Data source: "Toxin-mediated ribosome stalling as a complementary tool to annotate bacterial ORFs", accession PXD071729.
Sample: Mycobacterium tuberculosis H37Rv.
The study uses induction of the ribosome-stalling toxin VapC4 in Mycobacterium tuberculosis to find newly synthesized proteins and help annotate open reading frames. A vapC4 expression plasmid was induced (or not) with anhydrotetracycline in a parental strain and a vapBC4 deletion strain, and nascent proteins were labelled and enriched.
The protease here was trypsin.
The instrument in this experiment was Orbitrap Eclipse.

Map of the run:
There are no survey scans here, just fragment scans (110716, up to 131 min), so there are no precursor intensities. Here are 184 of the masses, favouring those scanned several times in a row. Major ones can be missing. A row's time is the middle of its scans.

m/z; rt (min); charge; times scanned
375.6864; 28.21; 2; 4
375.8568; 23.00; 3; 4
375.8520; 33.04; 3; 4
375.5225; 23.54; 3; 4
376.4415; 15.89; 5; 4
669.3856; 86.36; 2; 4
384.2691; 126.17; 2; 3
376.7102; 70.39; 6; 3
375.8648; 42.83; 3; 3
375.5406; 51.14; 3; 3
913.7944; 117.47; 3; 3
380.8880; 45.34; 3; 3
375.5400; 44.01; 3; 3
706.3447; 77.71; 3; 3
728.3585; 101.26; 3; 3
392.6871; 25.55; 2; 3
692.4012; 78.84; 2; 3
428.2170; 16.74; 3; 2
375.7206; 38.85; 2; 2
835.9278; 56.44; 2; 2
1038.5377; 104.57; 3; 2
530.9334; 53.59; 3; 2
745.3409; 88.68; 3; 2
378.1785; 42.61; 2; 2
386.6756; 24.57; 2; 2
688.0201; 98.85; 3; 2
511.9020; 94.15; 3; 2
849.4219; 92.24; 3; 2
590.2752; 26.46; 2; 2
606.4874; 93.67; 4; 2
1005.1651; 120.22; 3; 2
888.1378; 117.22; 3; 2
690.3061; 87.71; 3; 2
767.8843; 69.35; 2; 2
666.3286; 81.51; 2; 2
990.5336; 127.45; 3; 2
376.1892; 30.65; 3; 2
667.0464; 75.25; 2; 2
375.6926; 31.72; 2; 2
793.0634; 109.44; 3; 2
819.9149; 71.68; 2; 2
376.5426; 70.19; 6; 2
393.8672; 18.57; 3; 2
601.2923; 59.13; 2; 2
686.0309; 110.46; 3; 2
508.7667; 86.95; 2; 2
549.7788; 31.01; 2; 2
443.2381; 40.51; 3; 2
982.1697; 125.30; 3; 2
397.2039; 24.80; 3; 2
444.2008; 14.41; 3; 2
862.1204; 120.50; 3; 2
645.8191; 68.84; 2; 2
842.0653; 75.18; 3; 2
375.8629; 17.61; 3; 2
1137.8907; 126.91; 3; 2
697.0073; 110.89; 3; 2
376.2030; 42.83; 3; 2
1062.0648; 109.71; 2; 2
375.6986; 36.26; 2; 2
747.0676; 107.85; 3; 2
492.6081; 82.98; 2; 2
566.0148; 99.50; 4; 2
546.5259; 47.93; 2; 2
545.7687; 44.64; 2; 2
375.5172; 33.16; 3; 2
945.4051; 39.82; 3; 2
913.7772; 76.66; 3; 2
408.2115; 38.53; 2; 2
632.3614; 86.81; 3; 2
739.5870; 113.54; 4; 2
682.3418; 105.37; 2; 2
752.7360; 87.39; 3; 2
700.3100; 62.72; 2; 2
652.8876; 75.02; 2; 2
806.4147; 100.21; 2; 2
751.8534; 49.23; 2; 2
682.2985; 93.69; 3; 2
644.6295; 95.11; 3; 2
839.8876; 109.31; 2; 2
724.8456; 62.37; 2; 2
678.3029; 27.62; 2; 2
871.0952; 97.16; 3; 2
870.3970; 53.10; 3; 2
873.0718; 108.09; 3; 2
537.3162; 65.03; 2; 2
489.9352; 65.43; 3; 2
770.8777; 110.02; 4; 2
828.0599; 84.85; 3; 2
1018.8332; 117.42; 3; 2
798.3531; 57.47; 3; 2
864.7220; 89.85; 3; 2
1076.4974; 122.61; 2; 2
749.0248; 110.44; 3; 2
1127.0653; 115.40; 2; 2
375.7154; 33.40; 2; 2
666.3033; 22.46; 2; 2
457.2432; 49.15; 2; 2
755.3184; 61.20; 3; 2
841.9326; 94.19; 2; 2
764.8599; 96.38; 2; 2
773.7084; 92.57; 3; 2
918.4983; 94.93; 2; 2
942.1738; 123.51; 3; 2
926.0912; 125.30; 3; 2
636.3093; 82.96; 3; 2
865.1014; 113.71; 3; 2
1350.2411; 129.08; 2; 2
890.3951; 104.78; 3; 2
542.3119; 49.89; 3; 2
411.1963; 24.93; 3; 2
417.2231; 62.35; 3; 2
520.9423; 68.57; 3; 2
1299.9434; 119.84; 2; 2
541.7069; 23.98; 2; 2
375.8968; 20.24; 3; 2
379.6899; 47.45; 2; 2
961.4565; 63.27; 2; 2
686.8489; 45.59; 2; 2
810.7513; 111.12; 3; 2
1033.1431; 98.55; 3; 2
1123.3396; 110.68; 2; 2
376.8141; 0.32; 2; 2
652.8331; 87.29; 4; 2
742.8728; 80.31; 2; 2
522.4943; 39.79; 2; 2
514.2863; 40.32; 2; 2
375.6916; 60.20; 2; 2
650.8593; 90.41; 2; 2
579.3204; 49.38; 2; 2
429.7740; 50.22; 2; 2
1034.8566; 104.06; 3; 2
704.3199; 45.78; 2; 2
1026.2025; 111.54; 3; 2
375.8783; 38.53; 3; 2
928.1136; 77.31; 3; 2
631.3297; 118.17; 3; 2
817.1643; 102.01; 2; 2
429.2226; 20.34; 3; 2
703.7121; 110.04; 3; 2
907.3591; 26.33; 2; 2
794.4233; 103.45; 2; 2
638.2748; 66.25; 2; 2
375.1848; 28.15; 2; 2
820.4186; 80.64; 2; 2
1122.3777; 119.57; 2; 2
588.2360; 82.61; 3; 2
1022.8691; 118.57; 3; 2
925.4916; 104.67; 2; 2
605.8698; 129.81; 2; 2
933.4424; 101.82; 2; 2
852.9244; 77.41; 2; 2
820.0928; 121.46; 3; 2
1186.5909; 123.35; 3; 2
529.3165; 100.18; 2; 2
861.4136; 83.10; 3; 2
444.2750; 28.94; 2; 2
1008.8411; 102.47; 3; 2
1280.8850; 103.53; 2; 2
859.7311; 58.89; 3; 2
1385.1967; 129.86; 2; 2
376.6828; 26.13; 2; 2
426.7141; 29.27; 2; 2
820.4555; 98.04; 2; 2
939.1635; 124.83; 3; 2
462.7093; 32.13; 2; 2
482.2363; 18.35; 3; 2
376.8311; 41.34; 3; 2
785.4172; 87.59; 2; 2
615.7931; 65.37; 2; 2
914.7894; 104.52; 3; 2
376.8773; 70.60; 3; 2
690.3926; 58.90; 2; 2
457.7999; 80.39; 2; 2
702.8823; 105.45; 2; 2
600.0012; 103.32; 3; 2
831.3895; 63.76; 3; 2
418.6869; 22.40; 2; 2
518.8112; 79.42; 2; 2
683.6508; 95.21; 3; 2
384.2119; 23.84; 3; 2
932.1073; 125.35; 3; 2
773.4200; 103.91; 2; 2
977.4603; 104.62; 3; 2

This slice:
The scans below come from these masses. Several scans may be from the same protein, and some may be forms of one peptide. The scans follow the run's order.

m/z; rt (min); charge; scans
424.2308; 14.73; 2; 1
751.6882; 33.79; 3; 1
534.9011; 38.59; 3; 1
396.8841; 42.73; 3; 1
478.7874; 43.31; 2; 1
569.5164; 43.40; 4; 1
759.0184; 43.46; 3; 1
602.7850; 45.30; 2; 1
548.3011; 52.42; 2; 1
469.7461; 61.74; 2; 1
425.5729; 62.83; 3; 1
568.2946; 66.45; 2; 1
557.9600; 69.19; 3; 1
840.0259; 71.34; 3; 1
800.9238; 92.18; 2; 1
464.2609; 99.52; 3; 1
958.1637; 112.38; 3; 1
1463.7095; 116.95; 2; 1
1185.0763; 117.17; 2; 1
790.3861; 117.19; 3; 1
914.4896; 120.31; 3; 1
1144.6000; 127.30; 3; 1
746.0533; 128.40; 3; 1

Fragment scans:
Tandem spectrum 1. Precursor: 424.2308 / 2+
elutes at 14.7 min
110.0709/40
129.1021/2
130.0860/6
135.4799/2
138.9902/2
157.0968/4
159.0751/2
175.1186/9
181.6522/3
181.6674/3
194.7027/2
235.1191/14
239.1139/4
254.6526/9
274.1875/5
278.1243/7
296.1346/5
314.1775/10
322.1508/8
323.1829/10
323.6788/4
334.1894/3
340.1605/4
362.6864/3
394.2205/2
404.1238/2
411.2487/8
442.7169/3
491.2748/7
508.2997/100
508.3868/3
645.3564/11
Candidates, best first:
- TTHPHVR (99%)
Annotated peaks: 110.0709 imm H | 175.1186 y1 | 235.1191 int(HP) | 239.1139 int(TH) | 254.6526 y4++ | 274.1875 y2 | 322.1508 b3-H2O | 323.1829 y5++ | 334.1894 int(PHV) | 340.1605 b3 | 394.2205 y3-NH3 | 411.2487 y3 | 491.2748 y4-NH3 | 508.2997 y4 | 645.3564 y5

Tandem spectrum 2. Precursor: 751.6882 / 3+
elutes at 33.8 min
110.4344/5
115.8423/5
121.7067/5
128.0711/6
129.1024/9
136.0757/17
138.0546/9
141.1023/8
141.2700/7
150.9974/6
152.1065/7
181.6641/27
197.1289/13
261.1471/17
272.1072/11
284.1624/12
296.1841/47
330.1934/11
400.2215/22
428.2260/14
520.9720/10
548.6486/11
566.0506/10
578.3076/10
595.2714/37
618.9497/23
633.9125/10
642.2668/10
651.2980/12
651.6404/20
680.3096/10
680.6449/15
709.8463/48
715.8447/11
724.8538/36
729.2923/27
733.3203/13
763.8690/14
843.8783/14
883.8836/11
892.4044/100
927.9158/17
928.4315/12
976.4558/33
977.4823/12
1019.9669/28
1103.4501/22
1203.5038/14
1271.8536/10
Candidates, best first:
- LTSPAPC(+57.02)TNC(+57.02)HGSGARPGTSPK (90%)
Annotated peaks: 129.1024 y1-H2O | 197.1289 b2-H2O | 284.1624 b3-H2O | 651.2980 y19+++ | 680.3096 y20+++ | 680.6449 y20+++ 13C | 763.8690 y15++ | 843.8783 y16++ | 883.8836 y17-NH3++ | 892.4044 y17++ | 927.9158 y18++ | 976.4558 y19++ | 1019.9669 y20++

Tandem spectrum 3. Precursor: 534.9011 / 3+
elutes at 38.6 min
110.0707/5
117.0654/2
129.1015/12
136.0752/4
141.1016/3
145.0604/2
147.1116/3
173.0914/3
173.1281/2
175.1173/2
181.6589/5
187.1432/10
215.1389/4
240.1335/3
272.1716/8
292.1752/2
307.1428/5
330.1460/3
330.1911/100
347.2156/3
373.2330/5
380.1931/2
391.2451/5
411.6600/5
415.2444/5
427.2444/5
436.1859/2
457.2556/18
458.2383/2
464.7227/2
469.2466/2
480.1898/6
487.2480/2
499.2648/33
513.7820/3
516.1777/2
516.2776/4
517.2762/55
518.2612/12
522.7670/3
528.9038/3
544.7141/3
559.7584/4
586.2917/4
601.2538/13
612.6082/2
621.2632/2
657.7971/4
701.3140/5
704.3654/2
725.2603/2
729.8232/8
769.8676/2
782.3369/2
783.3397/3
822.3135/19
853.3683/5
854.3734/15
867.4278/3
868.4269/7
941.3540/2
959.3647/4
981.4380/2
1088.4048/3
Candidates, best first:
- GSGSIIEHPC(+57.02)EEC(+57.02)K (99%)
Annotated peaks: 110.0707 imm H | 117.0654 a2 | 129.1015 y1-H2O | 145.0604 b2 | 147.1116 y1 | 307.1428 y2 | 380.1931 int(IEH) | 411.6600 y6++ | 436.1859 y3 | 480.1898 y7++ | 516.1777 int(PC(+57.02)EE) | 528.9038 parent-H2O+++ | 544.7141 y8++ | 601.2538 y9++ | 657.7971 y10++ | 701.3140 y11++ | 725.2603 y5 | 729.8232 y12++ | 822.3135 y6 | 941.3540 y7-H2O | 959.3647 y7 | 1088.4048 y8

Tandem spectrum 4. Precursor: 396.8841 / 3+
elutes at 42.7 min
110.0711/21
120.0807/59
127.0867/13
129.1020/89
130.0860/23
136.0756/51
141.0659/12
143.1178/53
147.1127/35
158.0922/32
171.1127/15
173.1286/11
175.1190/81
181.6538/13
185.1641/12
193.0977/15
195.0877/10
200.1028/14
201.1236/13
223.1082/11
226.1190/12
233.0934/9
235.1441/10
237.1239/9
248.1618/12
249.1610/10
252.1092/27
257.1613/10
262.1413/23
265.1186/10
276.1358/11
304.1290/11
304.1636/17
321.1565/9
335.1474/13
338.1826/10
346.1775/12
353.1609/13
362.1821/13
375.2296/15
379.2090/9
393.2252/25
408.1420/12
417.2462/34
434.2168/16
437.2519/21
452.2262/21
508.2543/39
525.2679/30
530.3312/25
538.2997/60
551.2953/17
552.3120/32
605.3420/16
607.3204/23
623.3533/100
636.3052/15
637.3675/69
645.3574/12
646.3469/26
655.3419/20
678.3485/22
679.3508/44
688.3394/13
Candidates, best first:
- NHTVVIGYGTK (99%)
Annotated peaks: 110.0711 imm H | 129.1020 y1-H2O | 130.0860 y1-NH3 | 136.0756 imm Y | 147.1127 y1 | 248.1618 y2 | 252.1092 b2 | 335.1474 b3-H2O | 353.1609 b3 | 434.2168 b4-H2O | 452.2262 b4 | 525.2679 y5 | 551.2953 b5

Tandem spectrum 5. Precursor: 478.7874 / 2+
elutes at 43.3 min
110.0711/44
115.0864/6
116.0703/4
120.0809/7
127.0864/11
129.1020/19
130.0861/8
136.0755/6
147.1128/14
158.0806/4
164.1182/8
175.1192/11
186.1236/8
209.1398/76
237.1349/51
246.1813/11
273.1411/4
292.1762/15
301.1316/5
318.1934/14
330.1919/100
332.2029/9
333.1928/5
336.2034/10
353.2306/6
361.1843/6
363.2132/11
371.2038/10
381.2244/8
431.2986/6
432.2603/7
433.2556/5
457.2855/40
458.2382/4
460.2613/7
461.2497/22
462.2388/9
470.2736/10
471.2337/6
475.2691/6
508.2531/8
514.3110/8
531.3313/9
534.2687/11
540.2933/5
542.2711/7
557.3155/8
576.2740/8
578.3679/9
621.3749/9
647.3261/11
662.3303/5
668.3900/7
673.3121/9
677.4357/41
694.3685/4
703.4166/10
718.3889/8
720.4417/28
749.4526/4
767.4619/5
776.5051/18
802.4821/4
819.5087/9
Candidates, best first: unassigned
Part of the spectrum fits: QRADAMLADAQSR/3 at m/z 478.24, with 175.1192 y1 | 461.2497 y4 | 471.2337 b4 | 542.2711 b5 | 576.2740 y5 | 673.3121 b6

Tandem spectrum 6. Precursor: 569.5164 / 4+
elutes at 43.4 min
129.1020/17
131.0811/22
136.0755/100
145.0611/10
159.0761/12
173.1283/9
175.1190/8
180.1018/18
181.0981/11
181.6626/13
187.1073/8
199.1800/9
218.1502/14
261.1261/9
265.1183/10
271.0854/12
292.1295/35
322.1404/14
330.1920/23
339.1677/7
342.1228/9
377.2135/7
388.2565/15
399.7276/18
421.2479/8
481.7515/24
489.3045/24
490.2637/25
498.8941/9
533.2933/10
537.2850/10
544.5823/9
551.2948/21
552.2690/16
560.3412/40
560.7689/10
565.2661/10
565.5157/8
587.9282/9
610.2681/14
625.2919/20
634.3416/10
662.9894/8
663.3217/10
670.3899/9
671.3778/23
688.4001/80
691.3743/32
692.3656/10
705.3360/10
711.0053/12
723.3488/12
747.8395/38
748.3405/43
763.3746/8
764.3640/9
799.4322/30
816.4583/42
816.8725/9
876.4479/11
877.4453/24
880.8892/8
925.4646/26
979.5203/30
Compared with scan 3, this peptide measures about 672.36 Da heavier. The peaks in common include that scan's b2. Moved by the same mass, divided by the ion's charge: that scan's y6++ to 747.8395 (y13++ here), y8++ to 880.8892 (y15++ here).
Candidates, best first:
- GSGSIIEHPC(+57.02)EEC(+57.02)KGTGVTTR (99%)
Annotated peaks: 145.0611 b2 | 175.1190 y1 | 377.2135 y3 | 498.8941 y13+++ | 544.5823 y14+++ | 565.2661 parent-NH3++++ | 565.5157 parent-NH3++++ 13C | 625.2919 y16+++ | 662.9894 y17+++ | 663.3217 y17+++ 13C | 691.3743 y7 | 711.0053 y19+++ | 747.8395 y13++ | 748.3405 y13++ 13C | 763.3746 b8-H2O | 880.8892 y15++
Further peaks fit a co-eluting peptide: SAYQQATGLAK/2 at m/z 569.30, with 159.0761 b2 | 218.1502 y2 | 322.1404 b3 | 388.2565 y4 | 489.3045 y5 | 560.3412 y6 | 688.4001 y7 | 816.4583 y8 | 979.5203 y9

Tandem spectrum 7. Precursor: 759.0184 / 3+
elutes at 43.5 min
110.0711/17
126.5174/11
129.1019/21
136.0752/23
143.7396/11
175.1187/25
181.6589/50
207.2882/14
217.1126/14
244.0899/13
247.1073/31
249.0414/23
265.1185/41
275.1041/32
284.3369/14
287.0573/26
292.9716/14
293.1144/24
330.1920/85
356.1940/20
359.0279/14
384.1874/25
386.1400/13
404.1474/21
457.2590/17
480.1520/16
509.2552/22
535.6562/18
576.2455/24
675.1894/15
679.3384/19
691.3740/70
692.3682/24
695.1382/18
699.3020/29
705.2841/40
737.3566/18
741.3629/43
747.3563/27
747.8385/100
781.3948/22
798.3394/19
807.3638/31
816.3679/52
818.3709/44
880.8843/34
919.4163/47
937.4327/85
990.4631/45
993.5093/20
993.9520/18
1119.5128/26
Same neutral mass as scan 6, in a different charge state and at about the same time. Shared peaks include that scan's y1, y7, y13++ and y15++.
Candidates, best first:
- GSGSIIEHPC(+57.02)EEC(+57.02)KGTGVTTR (90%)
Annotated peaks: 110.0711 imm H | 175.1187 y1 | 384.1874 b5-H2O | 691.3740 y7 | 699.3020 y12++ | 747.8385 y13++ | 781.3948 b8 | 807.3638 y14-H2O++ | 816.3679 y14++ | 880.8843 y15++ | 937.4327 y16++

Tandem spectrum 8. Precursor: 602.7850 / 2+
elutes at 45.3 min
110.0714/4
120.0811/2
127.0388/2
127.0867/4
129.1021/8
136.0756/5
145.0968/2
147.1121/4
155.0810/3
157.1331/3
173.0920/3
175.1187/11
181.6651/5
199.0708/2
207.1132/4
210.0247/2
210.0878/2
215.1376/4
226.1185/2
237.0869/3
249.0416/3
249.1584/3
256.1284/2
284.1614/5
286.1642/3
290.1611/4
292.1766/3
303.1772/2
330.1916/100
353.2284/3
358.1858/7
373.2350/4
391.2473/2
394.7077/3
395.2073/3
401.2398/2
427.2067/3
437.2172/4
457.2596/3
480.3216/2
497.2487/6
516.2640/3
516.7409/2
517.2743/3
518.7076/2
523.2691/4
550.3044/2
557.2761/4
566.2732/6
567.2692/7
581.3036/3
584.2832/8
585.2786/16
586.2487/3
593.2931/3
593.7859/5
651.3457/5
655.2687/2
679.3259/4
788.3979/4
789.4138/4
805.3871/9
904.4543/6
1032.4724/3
Candidates, best first:
- ATEDHTIFDR (99%)
Annotated peaks: 110.0714 imm H | 120.0811 imm F | 145.0968 a2 | 155.0810 b2-H2O | 173.0920 b2 | 175.1187 y1 | 394.7077 y6++ | 437.2172 y3 | 516.7409 y8++ | 550.3044 y4 | 567.2692 y9++ | 593.7859 parent-H2O++ | 651.3457 y5 | 655.2687 b6 | 788.3979 y6 | 1032.4724 y8

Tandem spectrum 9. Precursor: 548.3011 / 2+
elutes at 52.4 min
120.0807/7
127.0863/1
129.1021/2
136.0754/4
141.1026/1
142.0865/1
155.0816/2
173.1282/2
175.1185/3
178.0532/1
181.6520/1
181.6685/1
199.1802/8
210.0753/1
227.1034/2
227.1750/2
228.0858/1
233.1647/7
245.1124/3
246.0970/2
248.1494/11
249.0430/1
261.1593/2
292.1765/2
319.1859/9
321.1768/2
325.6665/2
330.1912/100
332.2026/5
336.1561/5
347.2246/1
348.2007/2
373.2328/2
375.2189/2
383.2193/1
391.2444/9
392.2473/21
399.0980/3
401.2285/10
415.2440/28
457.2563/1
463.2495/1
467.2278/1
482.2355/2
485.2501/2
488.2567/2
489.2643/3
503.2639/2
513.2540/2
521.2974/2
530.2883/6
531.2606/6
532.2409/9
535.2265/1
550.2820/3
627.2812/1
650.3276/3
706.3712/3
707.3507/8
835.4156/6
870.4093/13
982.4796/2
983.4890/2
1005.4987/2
Candidates, best first:
- LFAGGGFGGRR isolated at M+1 (65%)
Annotated peaks: 120.0807 imm F | 175.1185 y1 | 233.1647 a2 | 261.1593 b2 | 485.2501 b6-H2O | 503.2639 b6 | 650.3276 b7 | 706.3712 y7 | 707.3507 b8

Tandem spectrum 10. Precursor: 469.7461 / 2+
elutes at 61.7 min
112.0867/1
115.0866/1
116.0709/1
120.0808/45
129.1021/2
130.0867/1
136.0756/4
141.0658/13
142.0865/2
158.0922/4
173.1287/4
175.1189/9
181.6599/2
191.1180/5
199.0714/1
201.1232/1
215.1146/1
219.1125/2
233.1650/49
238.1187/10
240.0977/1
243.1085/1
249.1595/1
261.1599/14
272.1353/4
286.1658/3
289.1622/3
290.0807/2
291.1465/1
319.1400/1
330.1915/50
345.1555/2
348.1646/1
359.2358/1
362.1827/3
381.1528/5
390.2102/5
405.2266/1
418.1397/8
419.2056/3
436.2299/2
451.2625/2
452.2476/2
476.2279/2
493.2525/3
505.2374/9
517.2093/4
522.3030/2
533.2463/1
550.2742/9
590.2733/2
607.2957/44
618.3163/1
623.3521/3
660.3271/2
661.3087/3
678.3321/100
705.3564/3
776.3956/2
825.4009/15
Candidates, best first:
- LFAGGGFGGR (99%)
Annotated peaks: 112.0867 imm R-NH3 | 120.0808 imm F | 158.0922 y1-NH3 | 175.1189 y1 | 191.1180 int(FA-CO) | 215.1146 y2-NH3 | 219.1125 int(FA) | 233.1650 a2 | 243.1085 int(AGGG) | 261.1599 b2 | 272.1353 y3-NH3 | 289.1622 y3 | 319.1400 int(GGGF) | 419.2056 y4-NH3 | 436.2299 y4 | 476.2279 y5-NH3 | 493.2525 y5 | 533.2463 y6-NH3 | 550.2742 y6 | 590.2733 y7-NH3 | 607.2957 y7 | 661.3087 y8-NH3 | 678.3321 y8 | 825.4009 y9
Further peaks fit a co-eluting peptide: C(+57.02)EQVLASIDTNR/3 at m/z 469.23, with 290.0807 b2 | 390.2102 y3 | 418.1397 b3 | 505.2374 y4 | 517.2093 b4 | 705.3564 y6 | 776.3956 y7

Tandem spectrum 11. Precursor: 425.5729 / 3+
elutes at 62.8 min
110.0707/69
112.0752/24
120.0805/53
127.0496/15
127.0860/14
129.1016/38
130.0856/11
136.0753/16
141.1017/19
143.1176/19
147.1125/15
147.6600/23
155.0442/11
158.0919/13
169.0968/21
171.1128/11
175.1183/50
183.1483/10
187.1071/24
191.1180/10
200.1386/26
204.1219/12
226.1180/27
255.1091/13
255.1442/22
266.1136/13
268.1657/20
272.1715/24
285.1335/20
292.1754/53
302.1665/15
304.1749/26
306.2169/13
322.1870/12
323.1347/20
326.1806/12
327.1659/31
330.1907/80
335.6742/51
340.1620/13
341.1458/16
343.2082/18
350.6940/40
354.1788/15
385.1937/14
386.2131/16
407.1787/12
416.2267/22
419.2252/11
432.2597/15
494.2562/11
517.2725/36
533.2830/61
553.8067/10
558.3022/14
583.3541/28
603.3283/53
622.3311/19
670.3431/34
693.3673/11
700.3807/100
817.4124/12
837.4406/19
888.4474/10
Candidates, best first:
- APAVVHPPSMLR (99%)
Annotated peaks: 110.0707 imm H | 141.1017 a2 | 158.0919 y1-NH3 | 169.0968 b2 | 175.1183 y1 | 268.1657 int(PAV) | 302.1665 y5++ | 350.6940 y6++ | 419.2252 y7++ | 494.2562 b10++ | 553.8067 y10++ | 603.3283 y5 | 700.3807 y6 | 837.4406 y7

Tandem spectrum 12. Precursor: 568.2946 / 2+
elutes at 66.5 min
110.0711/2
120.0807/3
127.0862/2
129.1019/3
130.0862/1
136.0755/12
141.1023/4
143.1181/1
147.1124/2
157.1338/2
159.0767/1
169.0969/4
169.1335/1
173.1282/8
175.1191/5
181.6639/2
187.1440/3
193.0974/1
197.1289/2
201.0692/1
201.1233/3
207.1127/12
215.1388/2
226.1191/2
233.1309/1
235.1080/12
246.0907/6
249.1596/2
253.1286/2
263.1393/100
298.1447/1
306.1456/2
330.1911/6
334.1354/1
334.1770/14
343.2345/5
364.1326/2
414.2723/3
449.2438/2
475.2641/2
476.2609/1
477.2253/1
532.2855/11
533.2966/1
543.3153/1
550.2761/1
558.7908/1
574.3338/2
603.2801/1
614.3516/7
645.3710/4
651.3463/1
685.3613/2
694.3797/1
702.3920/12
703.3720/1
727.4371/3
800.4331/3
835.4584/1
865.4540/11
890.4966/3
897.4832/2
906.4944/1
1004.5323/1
Candidates, best first:
- MNYLAEAPVK (90%)
Annotated peaks: 129.1019 y1-H2O | 130.0862 y1-NH3 | 136.0755 imm Y | 147.1124 y1 | 246.0907 b2 | 343.2345 y3 | 414.2723 y4 | 543.3153 y5 | 614.3516 y6 | 727.4371 y7 | 890.4966 y8 | 1004.5323 y9

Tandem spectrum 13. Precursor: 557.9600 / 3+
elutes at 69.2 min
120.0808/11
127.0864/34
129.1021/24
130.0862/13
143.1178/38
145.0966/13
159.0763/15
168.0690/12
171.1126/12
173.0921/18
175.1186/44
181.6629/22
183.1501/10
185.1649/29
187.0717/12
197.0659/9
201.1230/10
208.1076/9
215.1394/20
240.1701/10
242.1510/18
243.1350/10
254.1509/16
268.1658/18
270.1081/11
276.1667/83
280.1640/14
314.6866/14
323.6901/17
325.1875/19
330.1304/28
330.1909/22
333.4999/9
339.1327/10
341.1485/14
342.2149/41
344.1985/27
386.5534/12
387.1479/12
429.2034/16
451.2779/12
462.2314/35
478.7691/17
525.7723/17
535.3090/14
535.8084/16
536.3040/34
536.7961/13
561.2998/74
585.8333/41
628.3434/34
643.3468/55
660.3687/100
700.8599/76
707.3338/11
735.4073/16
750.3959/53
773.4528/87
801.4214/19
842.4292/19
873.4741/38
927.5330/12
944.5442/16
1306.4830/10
Candidates, best first:
- ATVDDVVLGDNELRR (99%)
Annotated peaks: 145.0966 a2 | 173.0921 b2 | 175.1186 y1 | 254.1509 b3-H2O | 330.1304 int(VDD) | 344.1985 y5++ | 536.3040 y9++ | 585.8333 y10++ | 643.3468 y11++ | 700.8599 y12++ | 750.3959 y13++

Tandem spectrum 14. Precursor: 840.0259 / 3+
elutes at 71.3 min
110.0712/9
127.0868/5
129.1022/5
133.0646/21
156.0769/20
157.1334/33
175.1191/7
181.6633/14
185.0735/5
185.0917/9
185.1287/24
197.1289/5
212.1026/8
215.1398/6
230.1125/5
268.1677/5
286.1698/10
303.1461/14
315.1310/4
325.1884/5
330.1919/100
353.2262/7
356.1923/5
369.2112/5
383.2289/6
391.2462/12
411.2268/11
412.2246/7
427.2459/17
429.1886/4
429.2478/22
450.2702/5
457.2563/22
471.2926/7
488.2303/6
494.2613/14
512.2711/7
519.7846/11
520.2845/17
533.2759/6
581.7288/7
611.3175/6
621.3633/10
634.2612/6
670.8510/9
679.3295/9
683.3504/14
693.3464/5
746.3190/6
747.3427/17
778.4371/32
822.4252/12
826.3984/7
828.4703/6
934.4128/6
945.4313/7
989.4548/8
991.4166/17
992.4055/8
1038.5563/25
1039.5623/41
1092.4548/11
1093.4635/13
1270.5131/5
Candidates, best first: no peptide assigned

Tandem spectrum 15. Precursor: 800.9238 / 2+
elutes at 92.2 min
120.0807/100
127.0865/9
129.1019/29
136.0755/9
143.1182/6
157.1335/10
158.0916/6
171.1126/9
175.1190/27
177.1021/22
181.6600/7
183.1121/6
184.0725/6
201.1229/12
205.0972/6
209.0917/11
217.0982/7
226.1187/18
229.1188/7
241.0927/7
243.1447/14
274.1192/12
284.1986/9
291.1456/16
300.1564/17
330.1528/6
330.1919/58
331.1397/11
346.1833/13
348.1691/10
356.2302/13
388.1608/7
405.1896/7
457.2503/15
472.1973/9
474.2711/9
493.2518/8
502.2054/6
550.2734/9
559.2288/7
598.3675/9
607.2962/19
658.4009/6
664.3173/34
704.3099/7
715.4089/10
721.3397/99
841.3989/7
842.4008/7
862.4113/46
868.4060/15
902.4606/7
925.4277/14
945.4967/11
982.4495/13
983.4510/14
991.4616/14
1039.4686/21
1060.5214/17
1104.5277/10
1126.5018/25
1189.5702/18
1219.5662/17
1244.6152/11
Candidates, best first: unidentified

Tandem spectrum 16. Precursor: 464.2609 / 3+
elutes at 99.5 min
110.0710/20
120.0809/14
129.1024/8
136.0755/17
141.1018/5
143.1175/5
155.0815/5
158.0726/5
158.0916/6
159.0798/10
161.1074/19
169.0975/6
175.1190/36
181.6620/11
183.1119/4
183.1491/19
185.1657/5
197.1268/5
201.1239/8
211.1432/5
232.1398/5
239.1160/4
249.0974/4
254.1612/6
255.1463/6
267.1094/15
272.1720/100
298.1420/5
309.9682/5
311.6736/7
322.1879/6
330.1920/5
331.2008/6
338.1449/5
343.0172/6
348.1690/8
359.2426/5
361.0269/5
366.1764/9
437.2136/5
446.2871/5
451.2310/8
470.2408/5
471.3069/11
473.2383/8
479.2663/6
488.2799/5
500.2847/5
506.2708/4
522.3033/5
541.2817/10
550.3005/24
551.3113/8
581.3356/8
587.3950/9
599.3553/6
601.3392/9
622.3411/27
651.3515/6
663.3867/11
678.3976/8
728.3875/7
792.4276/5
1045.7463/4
Candidates, best first:
- HEVLAIEVLDPR (99%)
Annotated peaks: 110.0710 imm H | 158.0916 y1-NH3 | 175.1190 y1 | 239.1160 a2 | 249.0974 b2-H2O | 254.1612 y2-H2O | 255.1463 y2-NH3 | 267.1094 b2 | 272.1720 y2 | 348.1690 b3-H2O | 366.1764 b3 | 479.2663 b4 | 500.2847 y4 | 522.3033 a5 | 550.3005 b5 | 551.3113 b10-H2O++ | 581.3356 y5-H2O | 599.3553 y5 | 663.3867 b6 | 728.3875 y6 | 792.4276 b7

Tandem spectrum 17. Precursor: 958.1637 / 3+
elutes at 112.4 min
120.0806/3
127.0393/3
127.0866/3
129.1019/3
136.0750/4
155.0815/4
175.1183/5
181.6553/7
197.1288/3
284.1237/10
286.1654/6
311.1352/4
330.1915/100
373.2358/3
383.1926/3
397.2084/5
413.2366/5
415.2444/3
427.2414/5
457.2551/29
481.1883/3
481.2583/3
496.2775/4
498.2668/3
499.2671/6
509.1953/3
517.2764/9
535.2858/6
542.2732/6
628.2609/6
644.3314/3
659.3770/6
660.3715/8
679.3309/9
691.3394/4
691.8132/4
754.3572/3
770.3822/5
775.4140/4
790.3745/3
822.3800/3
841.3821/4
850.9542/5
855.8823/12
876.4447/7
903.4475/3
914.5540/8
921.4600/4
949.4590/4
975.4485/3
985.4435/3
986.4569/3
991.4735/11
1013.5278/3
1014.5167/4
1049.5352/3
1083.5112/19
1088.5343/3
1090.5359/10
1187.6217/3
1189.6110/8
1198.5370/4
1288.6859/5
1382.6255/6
Candidates, best first:
- TAVAAMVSDELVPGEIVVVDTDSGVLER isolated at M+1 (90%)
Annotated peaks: 155.0815 b2-H2O | 175.1183 y1 | 660.3715 y6 | 876.4447 y8 | 975.4485 b10 | 991.4735 y9 | 1013.5278 y19++ | 1088.5343 b11 | 1090.5359 y10 | 1189.6110 y11 | 1288.6859 y12

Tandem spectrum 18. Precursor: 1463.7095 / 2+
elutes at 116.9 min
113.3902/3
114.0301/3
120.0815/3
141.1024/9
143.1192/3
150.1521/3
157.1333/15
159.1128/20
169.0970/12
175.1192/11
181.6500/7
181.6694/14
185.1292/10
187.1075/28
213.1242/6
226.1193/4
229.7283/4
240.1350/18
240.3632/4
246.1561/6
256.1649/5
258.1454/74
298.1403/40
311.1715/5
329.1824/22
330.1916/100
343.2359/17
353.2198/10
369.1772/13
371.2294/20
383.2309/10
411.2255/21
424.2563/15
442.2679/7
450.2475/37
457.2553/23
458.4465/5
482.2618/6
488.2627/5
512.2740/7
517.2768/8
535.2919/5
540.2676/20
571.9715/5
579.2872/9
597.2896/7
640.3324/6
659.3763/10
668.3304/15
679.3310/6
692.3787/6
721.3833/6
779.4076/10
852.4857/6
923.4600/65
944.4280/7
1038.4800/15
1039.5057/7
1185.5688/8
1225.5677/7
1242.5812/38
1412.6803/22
Candidates, best first:
- SVAIAPAELEGAFEEGIGFDGSSIEGFAR (99%)
Annotated peaks: 120.0815 imm F | 157.1333 int(AI-CO) | 159.1128 a2 | 169.0970 b2-H2O | 175.1192 y1 | 185.1292 int(AI) | 187.1075 b2 | 240.1350 b3-H2O | 246.1561 y2 | 256.1649 int(AIA) | 258.1454 b3 | 298.1403 int(PAE) | 343.2359 a4 | 353.2198 b4-H2O | 369.1772 int(APAE) | 371.2294 b4 | 411.2255 int(PAEL) | 424.2563 b5-H2O | 442.2679 b5 | 450.2475 y4 | 540.2676 int(PAELE) | 579.2872 y5 | 597.2896 int(PAELEG) | 692.3787 y6 | 721.3833 b8-H2O | 779.4076 y7 | 852.4857 b9 | 923.4600 y9 | 1038.4800 y10 | 1185.5688 y11 | 1242.5812 y12 | 1412.6803 y14

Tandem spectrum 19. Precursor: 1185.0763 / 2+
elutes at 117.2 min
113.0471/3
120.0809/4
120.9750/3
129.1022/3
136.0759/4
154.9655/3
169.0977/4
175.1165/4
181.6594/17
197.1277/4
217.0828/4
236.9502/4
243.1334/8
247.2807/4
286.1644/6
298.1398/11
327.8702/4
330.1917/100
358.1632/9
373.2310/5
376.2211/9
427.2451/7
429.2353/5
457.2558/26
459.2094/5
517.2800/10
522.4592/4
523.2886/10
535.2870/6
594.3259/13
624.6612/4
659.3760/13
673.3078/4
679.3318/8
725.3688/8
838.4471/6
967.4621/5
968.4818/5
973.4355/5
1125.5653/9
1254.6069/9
Candidates, best first:
- VSELEDLTDLESAELMAFTQK (90%)
Annotated peaks: 120.0809 imm F | 129.1022 y1-H2O | 169.0977 b2-H2O | 298.1398 b3-H2O | 358.1632 int(LED) | 376.2211 y3 | 429.2353 b4 | 459.2094 int(SELE) | 523.2886 y4 | 594.3259 y5 | 673.3078 b6 | 725.3688 y6 | 838.4471 y7 | 1125.5653 y10 | 1254.6069 y11

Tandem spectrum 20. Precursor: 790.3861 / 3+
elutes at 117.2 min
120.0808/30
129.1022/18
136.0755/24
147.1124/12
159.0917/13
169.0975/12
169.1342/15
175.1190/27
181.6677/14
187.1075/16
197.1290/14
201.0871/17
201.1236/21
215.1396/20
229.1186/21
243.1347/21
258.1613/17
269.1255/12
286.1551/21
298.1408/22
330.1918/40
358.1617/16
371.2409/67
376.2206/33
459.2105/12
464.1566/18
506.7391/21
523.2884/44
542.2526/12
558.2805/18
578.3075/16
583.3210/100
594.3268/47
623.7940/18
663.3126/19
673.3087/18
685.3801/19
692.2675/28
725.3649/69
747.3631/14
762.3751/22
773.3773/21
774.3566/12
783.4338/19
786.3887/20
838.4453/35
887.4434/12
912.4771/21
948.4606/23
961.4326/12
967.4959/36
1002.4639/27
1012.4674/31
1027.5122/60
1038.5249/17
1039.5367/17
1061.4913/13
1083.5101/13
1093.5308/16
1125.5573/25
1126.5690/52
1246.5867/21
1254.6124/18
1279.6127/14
Same neutral mass as scan 19, at another charge and at about the same time. Recurring here: scan 19's b6, y3, y4, y5, y6, y7, y10 and y11.
Candidates, best first:
- VSELEDLTDLESAELMAFTQK (99%)
Annotated peaks: 120.0808 imm F | 129.1022 y1-H2O | 147.1124 y1 | 169.0975 b2-H2O | 187.1075 b2 | 298.1408 b3-H2O | 358.1617 int(LED) | 376.2206 y3 | 459.2105 int(SELE) | 523.2884 y4 | 558.2805 b5 | 594.3268 y5 | 673.3087 b6 | 725.3649 y6 | 786.3887 b7 | 838.4453 y7 | 887.4434 b8 | 967.4959 y8 | 1002.4639 b9 | 1027.5122 y18++ | 1038.5249 y9 | 1039.5367 y9 13C | 1083.5101 y19-NH3++ | 1125.5573 y10 | 1254.6124 y11

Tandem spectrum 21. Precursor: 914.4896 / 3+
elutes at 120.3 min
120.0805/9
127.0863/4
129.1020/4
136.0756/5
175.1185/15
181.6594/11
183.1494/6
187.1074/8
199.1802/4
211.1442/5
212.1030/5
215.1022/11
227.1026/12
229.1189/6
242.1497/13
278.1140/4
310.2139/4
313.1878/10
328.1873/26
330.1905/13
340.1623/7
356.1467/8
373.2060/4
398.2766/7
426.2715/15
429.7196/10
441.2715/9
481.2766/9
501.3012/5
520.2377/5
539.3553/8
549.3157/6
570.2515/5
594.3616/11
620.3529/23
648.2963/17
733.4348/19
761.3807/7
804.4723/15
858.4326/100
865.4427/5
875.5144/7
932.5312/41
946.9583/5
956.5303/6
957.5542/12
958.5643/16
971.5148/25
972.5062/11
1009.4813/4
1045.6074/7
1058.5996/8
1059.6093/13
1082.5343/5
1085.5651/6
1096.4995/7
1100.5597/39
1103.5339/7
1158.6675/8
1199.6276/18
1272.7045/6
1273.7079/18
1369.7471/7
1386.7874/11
Candidates, best first:
- GLAALLSVATGSTETGLVELPLGATEDR (90%)
Annotated peaks: 175.1185 y1 | 242.1497 b3 | 313.1878 b4 | 398.2766 a5 | 426.2715 b5 | 429.7196 y8++ | 520.2377 y4 | 539.3553 b6 | 648.2963 y6 | 761.3807 y7 | 858.4326 y8 | 971.5148 y9 | 1100.5597 y10 | 1199.6276 y11

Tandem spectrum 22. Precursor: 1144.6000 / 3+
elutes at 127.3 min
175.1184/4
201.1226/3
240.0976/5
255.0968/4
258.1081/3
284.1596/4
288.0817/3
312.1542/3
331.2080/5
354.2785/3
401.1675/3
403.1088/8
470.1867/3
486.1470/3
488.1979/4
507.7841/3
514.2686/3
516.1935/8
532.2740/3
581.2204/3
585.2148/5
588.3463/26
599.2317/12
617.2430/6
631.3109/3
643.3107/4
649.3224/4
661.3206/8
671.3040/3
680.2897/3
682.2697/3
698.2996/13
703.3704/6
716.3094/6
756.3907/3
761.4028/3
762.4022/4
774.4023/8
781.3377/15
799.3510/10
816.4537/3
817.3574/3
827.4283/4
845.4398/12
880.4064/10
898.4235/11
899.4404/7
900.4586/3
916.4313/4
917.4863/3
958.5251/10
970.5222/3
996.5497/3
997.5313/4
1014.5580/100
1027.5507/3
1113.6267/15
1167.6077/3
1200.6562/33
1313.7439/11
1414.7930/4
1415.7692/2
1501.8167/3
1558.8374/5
Candidates, best first:
- DGDDLTVTVPVSFTELALGSTLSVPTLDGTVGVR (99%)
Annotated peaks: 175.1184 y1 | 201.1226 int(TV) | 284.1596 int(PVS) | 288.0817 b3 | 331.2080 y3 | 401.1675 int(GDDL) | 403.1088 b4 | 488.1979 a5 | 507.7841 y10++ | 516.1935 b5 | 532.2740 int(PVSFT) | 588.3463 y6 | 599.2317 b6-H2O | 617.2430 b6 | 661.3206 int(PVSFTE) | 698.2996 b7-H2O | 703.3704 y7 | 716.3094 b7 | 799.3510 b8-H2O | 816.4537 y8 | 817.3574 b8 | 898.4235 b9-H2O | 916.4313 b9 | 996.5497 y10-H2O | 997.5313 y10-NH3 | 1014.5580 y10 | 1113.6267 y11 | 1200.6562 y12 | 1313.7439 y13 | 1414.7930 y14 | 1501.8167 y15 | 1558.8374 y16

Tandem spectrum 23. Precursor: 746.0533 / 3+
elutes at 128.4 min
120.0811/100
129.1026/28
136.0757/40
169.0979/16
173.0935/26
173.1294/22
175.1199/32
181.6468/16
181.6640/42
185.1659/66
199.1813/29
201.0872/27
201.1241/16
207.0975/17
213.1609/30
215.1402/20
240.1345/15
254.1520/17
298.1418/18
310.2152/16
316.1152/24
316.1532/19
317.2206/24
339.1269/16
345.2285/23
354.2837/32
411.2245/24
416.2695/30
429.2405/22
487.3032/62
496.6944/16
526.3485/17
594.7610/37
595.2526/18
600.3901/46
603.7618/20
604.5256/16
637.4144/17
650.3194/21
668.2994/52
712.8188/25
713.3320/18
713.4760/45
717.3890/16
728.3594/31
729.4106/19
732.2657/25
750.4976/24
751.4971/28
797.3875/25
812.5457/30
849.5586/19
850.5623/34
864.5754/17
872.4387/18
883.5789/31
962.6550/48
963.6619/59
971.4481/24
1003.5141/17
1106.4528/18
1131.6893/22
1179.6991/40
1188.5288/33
Candidates, best first:
- SPDSAC(+57.02)NPYLTFAVLLAAGLR (99%)
Annotated peaks: 120.0811 imm F | 136.0757 imm Y | 175.1199 y1 | 345.2285 y3 | 416.2695 y4 | 487.3032 y5 | 600.3901 y6 | 713.4760 y7 | 732.2657 b7 | 812.5457 y8 | 883.5789 y9 | 1131.6893 y11 | 1188.5288 b11-H2O

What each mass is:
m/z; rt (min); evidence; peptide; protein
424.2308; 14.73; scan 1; TTHPHVR; Rv1480
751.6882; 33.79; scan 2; LTSPAPC(+57.02)TNC(+57.02)HGSGARPGTSPK; dnaJ1
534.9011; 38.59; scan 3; GSGSIIEHPC(+57.02)EEC(+57.02)K; dnaJ1
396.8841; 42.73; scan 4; NHTVVIGYGTK; Possible transmembrane cation transporter (O53346)
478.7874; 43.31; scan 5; unknown; -
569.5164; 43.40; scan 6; GSGSIIEHPC(+57.02)EEC(+57.02)KGTGVTTR; dnaJ1
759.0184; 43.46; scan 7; GSGSIIEHPC(+57.02)EEC(+57.02)KGTGVTTR; dnaJ1
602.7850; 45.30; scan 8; ATEDHTIFDR; Rv2613c
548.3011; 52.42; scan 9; LFAGGGFGGRR isolated at M+1 (uncertain); dnaJ1, if the peptide is right
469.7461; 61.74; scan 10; LFAGGGFGGR; dnaJ1
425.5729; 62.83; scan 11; APAVVHPPSMLR; Rv1480
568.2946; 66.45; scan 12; MNYLAEAPVK; Rv2613c
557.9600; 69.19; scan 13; ATVDDVVLGDNELRR; Rv2850c
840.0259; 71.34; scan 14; unknown; -
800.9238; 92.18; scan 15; unknown; -
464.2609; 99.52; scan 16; HEVLAIEVLDPR; Rv1480
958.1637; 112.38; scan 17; TAVAAMVSDELVPGEIVVVDTDSGVLER isolated at M+1; Possible transmembrane cation transporter (O53346)
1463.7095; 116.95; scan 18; SVAIAPAELEGAFEEGIGFDGSSIEGFAR; glnA2
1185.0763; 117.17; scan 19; VSELEDLTDLESAELMAFTQK; Rv2613c
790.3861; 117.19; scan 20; VSELEDLTDLESAELMAFTQK; Rv2613c
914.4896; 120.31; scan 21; GLAALLSVATGSTETGLVELPLGATEDR; Rv2850c
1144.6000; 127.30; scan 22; DGDDLTVTVPVSFTELALGSTLSVPTLDGTVGVR; dnaJ1
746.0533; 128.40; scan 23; SPDSAC(+57.02)NPYLTFAVLLAAGLR; glnA2

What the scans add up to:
- Scans 1, 11 and 16: 3 peptides of Uncharacterized protein Rv1480 (Rv1480, P9WLX5). These scans cover residues 6-17, 82-88 and 222-233 of its 317 residues.
- Scans 2, 3, 6, 7, 10 and 22: 5 peptides of Chaperone protein DnaJ 1 (dnaJ1, P9WNV9). These scans cover residues 77-86, 171-192, 221-241 and 292-325 of its 395 residues. Scan 9 may belong here too.
- Scans 4 and 17: 2 peptides of Possible transmembrane cation transporter (Rv3200c, O53346). These scans cover residues 147-157 and 160-187 of its 355 residues.
- Scans 8, 12, 19 and 20: 3 peptides of AP-4-A phosphorylase (Rv2613c, P9WMK9). These scans cover residues 10-19, 36-45 and 100-120 of its 195 residues.
- Scans 13 and 21: 2 peptides of Uncharacterized protein Rv2850c (Rv2850c, P9WPR3). These scans cover residues 47-74 and 218-232 of its 629 residues.
- Scans 18 and 23: 2 peptides of Glutamine synthetase (glnA2, P9WN37). These scans cover residues 33-61 and 339-359 of its 446 residues.